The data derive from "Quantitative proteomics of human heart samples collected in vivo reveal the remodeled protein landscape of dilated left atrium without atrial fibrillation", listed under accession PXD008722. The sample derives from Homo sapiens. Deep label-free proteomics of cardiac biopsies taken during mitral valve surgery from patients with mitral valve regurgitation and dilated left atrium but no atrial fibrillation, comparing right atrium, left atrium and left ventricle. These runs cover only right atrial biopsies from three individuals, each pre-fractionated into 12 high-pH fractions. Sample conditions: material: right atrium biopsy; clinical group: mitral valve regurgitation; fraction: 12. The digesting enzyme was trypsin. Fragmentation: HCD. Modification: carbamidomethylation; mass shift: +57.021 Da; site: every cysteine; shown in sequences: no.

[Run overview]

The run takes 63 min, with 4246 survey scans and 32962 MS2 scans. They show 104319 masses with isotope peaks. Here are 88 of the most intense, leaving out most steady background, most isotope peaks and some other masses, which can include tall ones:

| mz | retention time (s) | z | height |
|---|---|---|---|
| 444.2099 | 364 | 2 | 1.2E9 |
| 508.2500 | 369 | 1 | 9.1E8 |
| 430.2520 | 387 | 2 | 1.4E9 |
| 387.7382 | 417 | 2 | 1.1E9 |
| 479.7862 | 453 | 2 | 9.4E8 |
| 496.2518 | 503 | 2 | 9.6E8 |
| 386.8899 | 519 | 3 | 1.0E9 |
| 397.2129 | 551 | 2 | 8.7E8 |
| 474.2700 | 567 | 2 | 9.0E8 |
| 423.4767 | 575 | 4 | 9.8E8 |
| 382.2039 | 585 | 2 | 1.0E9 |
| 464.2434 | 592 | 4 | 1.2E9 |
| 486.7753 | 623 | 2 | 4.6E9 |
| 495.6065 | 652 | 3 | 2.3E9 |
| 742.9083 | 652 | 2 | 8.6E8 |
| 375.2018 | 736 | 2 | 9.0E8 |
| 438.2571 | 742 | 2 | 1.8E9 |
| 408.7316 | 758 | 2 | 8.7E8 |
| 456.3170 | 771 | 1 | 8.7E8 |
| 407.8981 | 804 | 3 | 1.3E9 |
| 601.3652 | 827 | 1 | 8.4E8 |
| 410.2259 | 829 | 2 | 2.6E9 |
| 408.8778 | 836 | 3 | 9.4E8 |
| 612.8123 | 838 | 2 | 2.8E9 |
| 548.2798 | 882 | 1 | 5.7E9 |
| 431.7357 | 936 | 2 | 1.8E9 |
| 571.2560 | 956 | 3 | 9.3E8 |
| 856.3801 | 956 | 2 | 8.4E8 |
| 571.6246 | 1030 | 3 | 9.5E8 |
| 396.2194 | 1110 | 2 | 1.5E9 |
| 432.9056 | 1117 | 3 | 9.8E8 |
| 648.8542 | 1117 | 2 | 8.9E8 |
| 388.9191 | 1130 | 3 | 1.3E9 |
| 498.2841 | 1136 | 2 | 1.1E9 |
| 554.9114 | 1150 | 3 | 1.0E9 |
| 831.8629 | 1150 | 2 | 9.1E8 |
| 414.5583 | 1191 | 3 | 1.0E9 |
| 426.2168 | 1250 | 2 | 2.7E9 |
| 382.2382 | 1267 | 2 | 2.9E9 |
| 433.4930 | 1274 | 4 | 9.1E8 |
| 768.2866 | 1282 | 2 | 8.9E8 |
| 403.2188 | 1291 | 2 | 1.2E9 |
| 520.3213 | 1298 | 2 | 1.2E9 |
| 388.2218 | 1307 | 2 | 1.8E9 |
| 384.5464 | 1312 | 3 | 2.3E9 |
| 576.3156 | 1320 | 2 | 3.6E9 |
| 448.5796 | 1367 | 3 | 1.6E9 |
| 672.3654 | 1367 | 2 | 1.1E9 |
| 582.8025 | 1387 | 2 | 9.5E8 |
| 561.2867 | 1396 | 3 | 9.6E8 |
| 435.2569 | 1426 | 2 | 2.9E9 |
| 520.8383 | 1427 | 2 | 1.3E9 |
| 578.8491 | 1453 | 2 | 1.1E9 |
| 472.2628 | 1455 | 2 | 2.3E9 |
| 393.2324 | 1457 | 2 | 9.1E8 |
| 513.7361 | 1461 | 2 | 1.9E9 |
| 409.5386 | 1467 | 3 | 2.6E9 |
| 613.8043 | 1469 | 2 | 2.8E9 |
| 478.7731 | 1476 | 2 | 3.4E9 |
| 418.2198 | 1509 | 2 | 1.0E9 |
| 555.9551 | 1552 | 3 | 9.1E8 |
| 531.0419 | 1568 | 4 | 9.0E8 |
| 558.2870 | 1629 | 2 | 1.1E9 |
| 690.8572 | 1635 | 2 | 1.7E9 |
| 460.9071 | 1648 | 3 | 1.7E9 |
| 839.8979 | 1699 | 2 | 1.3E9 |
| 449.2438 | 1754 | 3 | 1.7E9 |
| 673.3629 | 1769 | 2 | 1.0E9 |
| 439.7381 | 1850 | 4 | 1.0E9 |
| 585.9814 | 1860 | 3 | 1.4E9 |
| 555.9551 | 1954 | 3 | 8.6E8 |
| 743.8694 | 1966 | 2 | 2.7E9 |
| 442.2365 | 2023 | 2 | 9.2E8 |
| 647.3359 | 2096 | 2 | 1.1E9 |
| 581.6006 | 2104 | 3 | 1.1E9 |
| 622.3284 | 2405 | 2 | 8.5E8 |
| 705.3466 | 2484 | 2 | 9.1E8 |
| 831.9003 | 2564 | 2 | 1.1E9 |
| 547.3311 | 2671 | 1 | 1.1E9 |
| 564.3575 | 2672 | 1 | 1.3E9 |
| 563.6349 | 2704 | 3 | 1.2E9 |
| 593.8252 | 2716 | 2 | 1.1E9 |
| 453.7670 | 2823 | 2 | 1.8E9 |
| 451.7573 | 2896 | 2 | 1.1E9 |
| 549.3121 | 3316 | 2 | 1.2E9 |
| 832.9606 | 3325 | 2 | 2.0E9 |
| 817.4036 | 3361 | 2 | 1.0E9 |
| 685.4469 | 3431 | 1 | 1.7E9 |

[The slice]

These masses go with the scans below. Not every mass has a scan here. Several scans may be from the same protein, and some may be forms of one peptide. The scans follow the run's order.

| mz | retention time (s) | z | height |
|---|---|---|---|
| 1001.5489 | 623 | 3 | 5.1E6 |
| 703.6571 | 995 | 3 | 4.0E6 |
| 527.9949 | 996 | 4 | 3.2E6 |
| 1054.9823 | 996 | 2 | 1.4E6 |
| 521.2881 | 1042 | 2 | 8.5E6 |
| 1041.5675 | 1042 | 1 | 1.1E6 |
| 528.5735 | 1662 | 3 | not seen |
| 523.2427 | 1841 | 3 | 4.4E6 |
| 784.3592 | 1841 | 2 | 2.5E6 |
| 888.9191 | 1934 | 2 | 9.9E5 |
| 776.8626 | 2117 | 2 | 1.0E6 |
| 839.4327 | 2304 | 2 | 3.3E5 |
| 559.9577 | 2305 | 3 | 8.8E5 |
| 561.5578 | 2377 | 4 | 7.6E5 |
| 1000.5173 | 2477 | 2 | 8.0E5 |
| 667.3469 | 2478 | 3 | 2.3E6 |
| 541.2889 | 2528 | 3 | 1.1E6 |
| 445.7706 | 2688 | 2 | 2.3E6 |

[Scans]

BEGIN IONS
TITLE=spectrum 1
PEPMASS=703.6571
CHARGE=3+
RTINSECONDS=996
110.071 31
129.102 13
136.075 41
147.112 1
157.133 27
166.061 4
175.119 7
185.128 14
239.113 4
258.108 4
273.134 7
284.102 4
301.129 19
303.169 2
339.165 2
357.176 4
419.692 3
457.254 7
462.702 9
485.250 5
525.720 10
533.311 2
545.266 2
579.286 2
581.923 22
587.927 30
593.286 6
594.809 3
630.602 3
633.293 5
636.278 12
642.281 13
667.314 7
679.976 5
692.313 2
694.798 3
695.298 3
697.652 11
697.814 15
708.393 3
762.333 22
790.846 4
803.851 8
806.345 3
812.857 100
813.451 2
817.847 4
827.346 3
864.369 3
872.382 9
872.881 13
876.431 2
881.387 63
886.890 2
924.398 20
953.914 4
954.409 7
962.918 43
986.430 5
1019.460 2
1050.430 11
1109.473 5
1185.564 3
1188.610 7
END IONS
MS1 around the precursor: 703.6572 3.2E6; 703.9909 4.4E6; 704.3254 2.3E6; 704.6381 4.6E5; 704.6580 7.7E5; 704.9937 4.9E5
Possible sequences:
* ALYHTEERGQPCSQNYR	0.99
Source protein: Inorganic pyrophosphatase 2, mitochondrial (PPA2, Q9H2U2)
Interpreted peaks: imm. H at 110.071; imm. Y at 136.075; a2 at 157.133; y1 at 175.119; b2 at 185.128; internal HT at 239.113; internal YH-CO at 273.134; internal YH at 301.129; a4 at 457.254; y7++ at 462.702; b4 at 485.250; y14+++ at 587.927; b10++ at 593.286; y10++ at 633.293; y15+++ at 642.281; y5 at 667.314; y16+++ at 679.976; precursor-H2O+++ at 697.652; y11++ at 697.814; y12++ at 762.333; y13-H2O++ at 803.851; y13++ at 812.857; y6 at 827.346; y14-H2O++ at 872.382; y14-NH3++ at 872.881; y14++ at 881.387; y7 at 924.398; y15-H2O++ at 953.914; y15-NH3++ at 954.409; y15++ at 962.918; y16++ at 1019.460; y9 at 1109.473; b10 at 1185.564

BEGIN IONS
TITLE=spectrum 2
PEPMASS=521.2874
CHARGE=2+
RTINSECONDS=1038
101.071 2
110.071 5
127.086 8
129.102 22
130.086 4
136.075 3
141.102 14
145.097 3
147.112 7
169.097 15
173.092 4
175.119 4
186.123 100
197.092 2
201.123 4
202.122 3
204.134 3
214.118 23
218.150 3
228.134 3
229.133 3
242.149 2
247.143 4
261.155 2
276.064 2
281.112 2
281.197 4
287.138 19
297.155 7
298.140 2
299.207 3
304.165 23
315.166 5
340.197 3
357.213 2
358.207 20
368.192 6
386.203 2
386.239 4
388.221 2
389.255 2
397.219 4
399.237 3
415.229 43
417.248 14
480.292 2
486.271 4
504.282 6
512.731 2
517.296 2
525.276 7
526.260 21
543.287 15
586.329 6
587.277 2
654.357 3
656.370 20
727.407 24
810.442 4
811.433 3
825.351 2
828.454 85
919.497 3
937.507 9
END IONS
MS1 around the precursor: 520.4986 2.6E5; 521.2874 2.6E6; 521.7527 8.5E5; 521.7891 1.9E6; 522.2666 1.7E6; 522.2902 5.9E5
Possible sequences:
* NVTAIQGPGGK	0.99
Source protein: Isocitrate dehydrogenase [NAD] subunit alpha, mitochondrial (IDH3A, P50213)
Interpreted peaks: imm. Q at 101.071; y1-H2O at 129.102; y1-NH3 at 130.086; internal TA-CO at 145.097; y1 at 147.112; internal TA at 173.092; a2 at 186.123; b2-NH3 at 197.092; internal VT at 201.123; y2 at 204.134; b2 at 214.118; internal IQ at 242.149; y3 at 261.155; b3-H2O at 297.155; b3-NH3 at 298.140; b3 at 315.166; y4-H2O at 340.197; y4 at 358.207; b4-H2O at 368.192; b4 at 386.203; y5 at 415.229; y6-NH3 at 526.260; y6 at 543.287; y7 at 656.370; y8 at 727.407; y9-H2O at 810.442; y9-NH3 at 811.433; y9 at 828.454

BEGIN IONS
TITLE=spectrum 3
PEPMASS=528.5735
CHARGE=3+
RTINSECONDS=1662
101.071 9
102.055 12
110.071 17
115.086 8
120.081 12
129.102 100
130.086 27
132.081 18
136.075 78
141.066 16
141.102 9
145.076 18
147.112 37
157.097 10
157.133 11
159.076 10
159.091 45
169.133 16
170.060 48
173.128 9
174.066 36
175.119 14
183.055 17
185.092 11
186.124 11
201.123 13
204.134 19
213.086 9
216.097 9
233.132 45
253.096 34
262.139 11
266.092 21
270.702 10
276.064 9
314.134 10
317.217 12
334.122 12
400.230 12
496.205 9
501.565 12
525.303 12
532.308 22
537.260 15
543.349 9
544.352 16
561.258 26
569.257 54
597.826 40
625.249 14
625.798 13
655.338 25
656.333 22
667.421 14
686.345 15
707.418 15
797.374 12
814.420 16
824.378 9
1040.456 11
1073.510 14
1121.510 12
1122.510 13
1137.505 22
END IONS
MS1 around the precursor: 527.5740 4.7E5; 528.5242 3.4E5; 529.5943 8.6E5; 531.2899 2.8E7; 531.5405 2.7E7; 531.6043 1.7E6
Possible sequences:
* WM[Oxidation]IPSEAKESM[Oxidation]DK	0.99
Source protein: Isocitrate dehydrogenase [NAD] subunit alpha, mitochondrial (IDH3A, P50213)
Interpreted peaks: imm. E at 102.055; y1-H2O at 129.102; y1-NH3 at 130.086; y1 at 147.112; imm. W at 159.091; y2 at 262.139; internal PSE at 314.134; b2 at 334.122; y4 at 496.205; y10-CH4SO++ at 537.260; y10++ at 569.257; y5 at 625.249; y11++ at 625.798; y7 at 824.378; y9 at 1040.456; y10-CH4SO at 1073.510; y10 at 1137.505

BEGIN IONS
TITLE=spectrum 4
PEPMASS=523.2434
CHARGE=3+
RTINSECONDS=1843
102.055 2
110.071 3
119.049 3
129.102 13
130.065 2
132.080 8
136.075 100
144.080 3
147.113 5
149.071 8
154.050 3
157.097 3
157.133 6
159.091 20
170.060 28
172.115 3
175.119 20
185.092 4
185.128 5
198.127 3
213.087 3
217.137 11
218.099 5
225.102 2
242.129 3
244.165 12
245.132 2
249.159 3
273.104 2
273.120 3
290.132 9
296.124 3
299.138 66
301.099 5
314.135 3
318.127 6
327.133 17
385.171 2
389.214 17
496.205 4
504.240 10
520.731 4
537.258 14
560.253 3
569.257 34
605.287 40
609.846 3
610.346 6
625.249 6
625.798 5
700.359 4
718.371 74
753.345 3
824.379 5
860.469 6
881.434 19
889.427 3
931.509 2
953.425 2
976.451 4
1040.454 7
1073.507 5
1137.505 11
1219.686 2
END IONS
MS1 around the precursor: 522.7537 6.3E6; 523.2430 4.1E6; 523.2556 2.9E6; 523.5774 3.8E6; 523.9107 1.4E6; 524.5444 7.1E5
Relative to scan 3, this peptide measures about 15.99 Da lighter. Shared peaks include scan 3's y1, y4, y5, y7, y9, y10, y10++ and y11++. Moved by the same mass: that scan's b2 to 318.127.
Possible sequences:
* WMIPSEAKESM[Oxidation]DK	0.99
Source protein: Isocitrate dehydrogenase [NAD] subunit alpha, mitochondrial (IDH3A, P50213)
Interpreted peaks: imm. E at 102.055; y1-H2O at 129.102; y1 at 147.113; imm. W at 159.091; a2 at 290.132; b2 at 318.127; y4 at 496.205; y9++ at 520.731; y10-CH4SO++ at 537.258; y10-H2O++ at 560.253; y10++ at 569.257; y5 at 625.249; y11++ at 625.798; y6 at 753.345; y7 at 824.379; y8-CH4SO at 889.427; y8 at 953.425; y9-CH4SO at 976.451; y9 at 1040.454; y10-CH4SO at 1073.507; y10 at 1137.505

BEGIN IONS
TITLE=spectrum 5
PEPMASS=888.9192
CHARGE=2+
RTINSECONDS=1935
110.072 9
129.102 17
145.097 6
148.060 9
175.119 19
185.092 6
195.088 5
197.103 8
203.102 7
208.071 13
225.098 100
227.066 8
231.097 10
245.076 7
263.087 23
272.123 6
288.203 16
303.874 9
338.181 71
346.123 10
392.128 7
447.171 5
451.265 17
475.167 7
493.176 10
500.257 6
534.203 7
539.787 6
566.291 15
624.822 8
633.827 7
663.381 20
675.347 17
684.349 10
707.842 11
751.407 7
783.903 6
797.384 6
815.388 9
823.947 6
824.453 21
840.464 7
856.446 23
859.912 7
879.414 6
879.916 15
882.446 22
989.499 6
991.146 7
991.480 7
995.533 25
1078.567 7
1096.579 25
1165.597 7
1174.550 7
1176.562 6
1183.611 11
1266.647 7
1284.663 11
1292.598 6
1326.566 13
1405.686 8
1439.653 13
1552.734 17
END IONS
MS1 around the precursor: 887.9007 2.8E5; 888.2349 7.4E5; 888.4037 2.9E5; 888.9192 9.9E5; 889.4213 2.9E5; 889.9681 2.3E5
Possible sequences:
* SHLIDKGMLTSTTEDE	0.99
Source protein: Phosphatidate cytidylyltransferase 2 (CDS2, O95674)
Interpreted peaks: imm. H at 110.072; y1 at 148.060; internal TT-H2O at 185.092; a2 at 197.103; internal TT at 203.102; b2 at 225.098; internal TE at 231.097; y2-H2O at 245.076; y2 at 263.087; b3 at 338.181; internal TED at 346.123; y3 at 392.128; internal TTED at 447.171; b4 at 451.265; y4-H2O at 475.167; y4 at 493.176; b10-H2O++ at 539.787; b5 at 566.291; b12-H2O++ at 633.827; b13-H2O++ at 684.349; b7 at 751.407; b15++ at 815.388; precursor-H2O++ at 879.916; b8 at 882.446; b9 at 995.533; b10-H2O at 1078.567; b10 at 1096.579; b11-H2O at 1165.597; b11 at 1183.611; b12-H2O at 1266.647; b12 at 1284.663; y12 at 1326.566; y13 at 1439.653; y14 at 1552.734

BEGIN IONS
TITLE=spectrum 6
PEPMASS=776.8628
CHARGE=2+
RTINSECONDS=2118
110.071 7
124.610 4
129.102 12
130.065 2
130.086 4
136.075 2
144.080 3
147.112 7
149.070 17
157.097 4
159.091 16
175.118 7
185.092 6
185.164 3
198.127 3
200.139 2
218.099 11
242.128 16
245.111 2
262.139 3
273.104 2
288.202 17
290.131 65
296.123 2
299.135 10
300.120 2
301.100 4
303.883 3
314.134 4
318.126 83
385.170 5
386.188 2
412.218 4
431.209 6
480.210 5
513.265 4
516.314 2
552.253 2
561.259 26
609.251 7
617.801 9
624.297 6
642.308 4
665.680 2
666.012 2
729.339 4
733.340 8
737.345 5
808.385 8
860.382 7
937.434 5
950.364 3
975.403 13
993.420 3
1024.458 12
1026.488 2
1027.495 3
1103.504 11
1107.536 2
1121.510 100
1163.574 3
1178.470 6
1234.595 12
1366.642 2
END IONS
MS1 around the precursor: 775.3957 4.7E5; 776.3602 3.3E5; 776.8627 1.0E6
Possible sequences:
* WMIPSEAKESMDK as its M+1 isotope	0.99
Source protein: Isocitrate dehydrogenase [NAD] subunit alpha, mitochondrial (IDH3A, P50213)
Interpreted peaks: y1-H2O at 129.102; y1-NH3 at 130.086; y1 at 147.112; internal PS-CO at 157.097; imm. W at 159.091; internal PS at 185.092; internal AK at 200.139; y2-NH3 at 245.111; y2 at 262.139; a2 at 290.131; internal PSE-H2O at 296.123; internal PSE at 314.134; b2 at 318.126; internal PSEA at 385.170; b3 at 431.209; y4 at 480.210; internal PSEAK at 513.265; y10-H2O++ at 552.253; y10++ at 561.259; y5 at 609.251; y11++ at 617.801; internal PSEAKE at 642.308; y6 at 737.345; y7 at 808.385; y8 at 937.434; y9 at 1024.458; y10-H2O at 1103.504; y10 at 1121.510; y11 at 1234.595

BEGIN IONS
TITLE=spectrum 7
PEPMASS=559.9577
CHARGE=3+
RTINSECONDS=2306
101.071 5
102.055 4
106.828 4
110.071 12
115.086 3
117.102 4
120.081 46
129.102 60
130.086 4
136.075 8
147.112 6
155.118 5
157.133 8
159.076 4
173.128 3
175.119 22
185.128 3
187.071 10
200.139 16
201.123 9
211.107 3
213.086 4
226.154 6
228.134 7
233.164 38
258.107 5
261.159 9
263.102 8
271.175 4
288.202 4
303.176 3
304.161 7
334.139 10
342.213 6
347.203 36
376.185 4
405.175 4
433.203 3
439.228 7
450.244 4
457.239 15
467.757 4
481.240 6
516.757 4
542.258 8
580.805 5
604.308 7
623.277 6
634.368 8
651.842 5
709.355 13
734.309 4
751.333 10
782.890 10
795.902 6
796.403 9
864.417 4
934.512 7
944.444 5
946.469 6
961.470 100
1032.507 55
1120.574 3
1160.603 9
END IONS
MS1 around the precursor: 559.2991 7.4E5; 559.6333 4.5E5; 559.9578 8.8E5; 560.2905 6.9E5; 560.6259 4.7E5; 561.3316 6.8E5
Possible sequences:
* IFDAAKAPIQW[Trp->Kynurenin]EER	0.90
Source protein: Isocitrate dehydrogenase [NAD] subunit alpha, mitochondrial (IDH3A, P50213)
Interpreted peaks: imm. Q at 101.071; imm. E at 102.055; imm. F at 120.081; internal DA-CO at 159.076; y1 at 175.119; internal DA at 187.071; internal AK at 200.139; a2 at 233.164; internal DAA at 258.107; b2 at 261.159; internal FD at 263.102; internal AAK at 271.175; y2 at 304.161; internal FDA at 334.139; internal AAKA at 342.213; b3 at 376.185; internal FDAA at 405.175; y3 at 433.203; y7++ at 481.240; y8++ at 516.757; y9++ at 580.805; y4 at 623.277; y11++ at 651.842; y12++ at 709.355; y5-NH3 at 734.309; y5 at 751.333; y13++ at 782.890; y6 at 864.417; y7-NH3 at 944.444; y7 at 961.470; y8 at 1032.507; y9 at 1160.603

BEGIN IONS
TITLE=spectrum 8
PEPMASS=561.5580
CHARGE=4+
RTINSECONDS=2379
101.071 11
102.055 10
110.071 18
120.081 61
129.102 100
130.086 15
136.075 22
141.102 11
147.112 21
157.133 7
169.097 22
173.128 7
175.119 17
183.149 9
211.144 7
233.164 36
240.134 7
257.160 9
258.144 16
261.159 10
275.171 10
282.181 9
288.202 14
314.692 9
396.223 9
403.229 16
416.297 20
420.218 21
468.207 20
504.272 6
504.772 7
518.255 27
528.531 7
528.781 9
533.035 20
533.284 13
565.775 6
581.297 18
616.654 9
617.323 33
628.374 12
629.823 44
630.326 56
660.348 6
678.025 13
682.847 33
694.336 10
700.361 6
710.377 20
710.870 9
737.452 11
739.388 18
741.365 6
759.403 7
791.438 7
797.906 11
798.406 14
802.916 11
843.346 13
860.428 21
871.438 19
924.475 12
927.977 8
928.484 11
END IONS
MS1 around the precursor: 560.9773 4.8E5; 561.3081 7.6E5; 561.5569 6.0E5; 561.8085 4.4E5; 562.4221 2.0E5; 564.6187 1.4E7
Possible sequences:
* LPALKDSPTQEREELFIQK as its M+1 isotope	0.99
Source protein: Serine/threonine-protein phosphatase 2A 56 kDa regulatory subunit delta isoform (PPP2R5D, Q14738)
Interpreted peaks: imm. Q at 101.071; imm. E at 102.055; imm. F at 120.081; y1-H2O at 129.102; y1-NH3 at 130.086; y1 at 147.112; a2 at 183.149; b2 at 211.144; y2-H2O at 257.160; y2-NH3 at 258.144; y2 at 275.171; b3 at 282.181; b8-NH3++ at 403.229; y18++++ at 533.035; y18++++ isotope at 533.284; y15+++ at 616.654; y10++ at 660.348; y17+++ at 678.025; y18+++ at 710.377; y11++ at 710.870; y12++ at 759.403; b14++ at 797.906; b14++ isotope at 798.406; y13++ at 802.916; y14++ at 860.428; y15++ at 924.475; b16++ at 927.977; b16++ isotope at 928.484

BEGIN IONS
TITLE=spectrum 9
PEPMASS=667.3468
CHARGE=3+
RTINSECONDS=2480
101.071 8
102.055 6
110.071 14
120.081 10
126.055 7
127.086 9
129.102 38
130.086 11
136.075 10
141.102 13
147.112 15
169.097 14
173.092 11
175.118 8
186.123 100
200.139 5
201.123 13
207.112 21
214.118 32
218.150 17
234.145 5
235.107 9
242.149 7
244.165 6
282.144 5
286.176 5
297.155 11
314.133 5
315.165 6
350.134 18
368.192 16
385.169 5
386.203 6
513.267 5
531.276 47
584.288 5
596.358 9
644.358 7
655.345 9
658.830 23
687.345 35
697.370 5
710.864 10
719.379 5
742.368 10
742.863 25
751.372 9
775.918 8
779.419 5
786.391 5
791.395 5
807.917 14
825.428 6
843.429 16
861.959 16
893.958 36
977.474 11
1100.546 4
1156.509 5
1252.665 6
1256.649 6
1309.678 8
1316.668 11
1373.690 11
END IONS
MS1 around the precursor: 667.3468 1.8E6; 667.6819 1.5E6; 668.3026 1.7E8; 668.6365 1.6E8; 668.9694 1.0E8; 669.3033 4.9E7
Against scan 2, this peptide measures about 958.46 Da heavier. Shared peaks include scan 2's b2, b3, b4 and y1. Shifted by that mass: that scan's y4 to 1316.668 (y12 here), y5 to 1373.690 (y13 here).
Possible sequences:
* NVTAIQGPGGKWM[Oxidation]IPSEAK	0.99
Source protein: Isocitrate dehydrogenase [NAD] subunit alpha, mitochondrial (IDH3A, P50213)
Interpreted peaks: imm. Q at 101.071; imm. E at 102.055; y1-H2O at 129.102; y1-NH3 at 130.086; y1 at 147.112; internal TA at 173.092; a2 at 186.123; y2-H2O at 200.139; y2-NH3 at 201.123; b2 at 214.118; y2 at 218.150; internal IQ at 242.149; internal TAI at 286.176; b3-H2O at 297.155; internal PSE at 314.133; b3 at 315.165; b4-H2O at 368.192; internal PSEA at 385.169; b4 at 386.203; y5-H2O at 513.267; y5 at 531.276; y6 at 644.358; y13-CH4SO++ at 655.345; y12++ at 658.830; y13++ at 687.345; y14-CH4SO++ at 719.379; y14-H2O++ at 742.368; y14-NH3++ at 742.863; y14++ at 751.372; y15-CH4SO++ at 775.918; y7 at 791.395; y15++ at 807.917; y16++ at 843.429; y17-CH4SO++ at 861.959; y17++ at 893.958; y8 at 977.474; y12-CH4SO at 1252.665; y13-CH4SO at 1309.678; y12 at 1316.668; y13 at 1373.690

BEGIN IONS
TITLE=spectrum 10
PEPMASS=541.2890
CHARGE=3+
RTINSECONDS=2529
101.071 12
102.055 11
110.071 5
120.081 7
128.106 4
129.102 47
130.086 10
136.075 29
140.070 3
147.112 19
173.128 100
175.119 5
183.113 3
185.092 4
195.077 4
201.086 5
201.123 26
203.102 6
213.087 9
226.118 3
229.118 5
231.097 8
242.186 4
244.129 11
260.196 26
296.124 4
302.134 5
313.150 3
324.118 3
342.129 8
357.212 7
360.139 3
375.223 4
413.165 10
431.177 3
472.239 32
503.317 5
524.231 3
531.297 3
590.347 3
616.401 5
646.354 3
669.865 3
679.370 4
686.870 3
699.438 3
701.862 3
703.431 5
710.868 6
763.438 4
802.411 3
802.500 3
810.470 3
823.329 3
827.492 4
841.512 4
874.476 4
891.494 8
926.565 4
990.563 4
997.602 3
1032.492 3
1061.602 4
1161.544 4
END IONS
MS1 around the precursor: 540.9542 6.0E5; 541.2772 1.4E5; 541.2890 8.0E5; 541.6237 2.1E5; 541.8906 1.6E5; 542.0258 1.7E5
Possible sequences:
* TVETEAVQM[Oxidation]LKDIK as its M+1 isotope	0.99
Source protein: Serine/threonine-protein phosphatase 2A 56 kDa regulatory subunit delta isoform (PPP2R5D, Q14738)
Interpreted peaks: imm. Q at 101.071; imm. E at 102.055; y1-H2O at 129.102; y1-NH3 at 130.086; y1 at 147.112; a2 at 173.128; b2-H2O at 183.113; internal EA at 201.086; b2 at 201.123; internal ET-CO at 203.102; internal ET-H2O at 213.087; internal VE at 229.118; internal ET at 231.097; y2-H2O at 242.186; internal KD at 244.129; y2 at 260.196; internal TEA at 302.134; internal ETE-H2O at 342.129; y3-H2O at 357.212; internal ETE at 360.139; y3 at 375.223; internal ETEA at 431.177; y4 at 503.317; y5 at 616.401; y11++ at 646.354; y6-CH4SO at 699.438; y12-H2O++ at 701.862; y12++ at 710.868; y6 at 763.438; y7-CH4SO at 827.492; y7-NH3 at 874.476; y7 at 891.494; y8-CH4SO at 926.565; y8 at 990.563; y9-CH4SO at 997.602; y9 at 1061.602

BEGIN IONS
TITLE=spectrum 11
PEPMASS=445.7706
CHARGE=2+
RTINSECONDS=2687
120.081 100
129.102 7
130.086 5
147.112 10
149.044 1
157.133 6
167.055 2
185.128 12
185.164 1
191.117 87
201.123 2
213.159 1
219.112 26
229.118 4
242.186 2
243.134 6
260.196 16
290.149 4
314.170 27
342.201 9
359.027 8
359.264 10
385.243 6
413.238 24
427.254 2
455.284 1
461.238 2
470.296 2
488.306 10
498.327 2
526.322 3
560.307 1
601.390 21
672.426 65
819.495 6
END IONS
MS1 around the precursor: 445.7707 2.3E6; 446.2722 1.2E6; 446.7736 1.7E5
Possible sequences:
* AFALEVIK	0.99
Source protein: Inorganic pyrophosphatase 2, mitochondrial (PPA2, Q9H2U2)
Interpreted peaks: imm. F at 120.081; y1-H2O at 129.102; y1-NH3 at 130.086; y1 at 147.112; internal AL-CO at 157.133; internal AL at 185.128; internal VI-CO at 185.164; a2 at 191.117; internal EV-CO at 201.123; internal VI at 213.159; b2 at 219.112; internal EV at 229.118; y2-H2O at 242.186; internal LE at 243.134; y2 at 260.196; b3 at 290.149; internal ALE at 314.170; internal LEV at 342.201; y3 at 359.264; internal ALEV at 413.238; internal LEVI at 455.284; internal FALE at 461.238; y4-H2O at 470.296; y4 at 488.306; y5 at 601.390; y6 at 672.426; y7 at 819.495

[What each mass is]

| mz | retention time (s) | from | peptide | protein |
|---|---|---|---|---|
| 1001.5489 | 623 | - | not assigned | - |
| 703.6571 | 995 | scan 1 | ALYHTEERGQPCSQNYR | PPA2 |
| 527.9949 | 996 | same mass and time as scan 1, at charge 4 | ALYHTEERGQPCSQNYR | PPA2 |
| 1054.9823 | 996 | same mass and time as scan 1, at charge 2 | ALYHTEERGQPCSQNYR | PPA2 |
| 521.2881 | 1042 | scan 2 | NVTAIQGPGGK | IDH3A |
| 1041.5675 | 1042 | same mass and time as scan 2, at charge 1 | NVTAIQGPGGK | IDH3A |
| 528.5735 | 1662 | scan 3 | WM[Oxidation]IPSEAKESM[Oxidation]DK | IDH3A |
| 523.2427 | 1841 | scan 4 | WMIPSEAKESM[Oxidation]DK | IDH3A |
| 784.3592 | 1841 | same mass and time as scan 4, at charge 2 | WMIPSEAKESM[Oxidation]DK | IDH3A |
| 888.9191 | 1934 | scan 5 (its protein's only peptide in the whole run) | SHLIDKGMLTSTTEDE | CDS2 (rests on one peptide) |
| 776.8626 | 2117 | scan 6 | WMIPSEAKESMDK as its M+1 isotope | IDH3A |
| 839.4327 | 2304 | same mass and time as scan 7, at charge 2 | IFDAAKAPIQW[Trp->Kynurenin]EER | IDH3A |
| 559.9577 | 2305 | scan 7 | IFDAAKAPIQW[Trp->Kynurenin]EER | IDH3A |
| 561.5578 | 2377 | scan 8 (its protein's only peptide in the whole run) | LPALKDSPTQEREELFIQK as its M+1 isotope | PPP2R5D (rests on one peptide) |
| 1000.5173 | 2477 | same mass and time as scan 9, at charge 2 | NVTAIQGPGGKWM[Oxidation]IPSEAK | IDH3A |
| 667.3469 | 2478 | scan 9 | NVTAIQGPGGKWM[Oxidation]IPSEAK | IDH3A |
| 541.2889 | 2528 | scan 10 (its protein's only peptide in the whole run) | TVETEAVQM[Oxidation]LKDIK as its M+1 isotope | PPP2R5D (rests on one peptide) |
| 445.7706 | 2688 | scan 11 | AFALEVIK | PPA2 |

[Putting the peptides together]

- Scans 1 and 11: 2 peptides of Inorganic pyrophosphatase 2, mitochondrial (PPA2, Q9H2U2). These scans cover residues 33-49 and 262-269 of its 334 residues.
- Scans 2, 3, 4, 6, 7 and 9: 4 peptides of Isocitrate dehydrogenase [NAD] subunit alpha, mitochondrial (IDH3A, P50213). These scans cover residues 53-90 of its 366 residues.
- Scans 8 and 10: 2 peptides of Serine/threonine-protein phosphatase 2A 56 kDa regulatory subunit delta isoform (PPP2R5D, Q14738). These scans cover residues 103-121 and 550-563 of its 602 residues.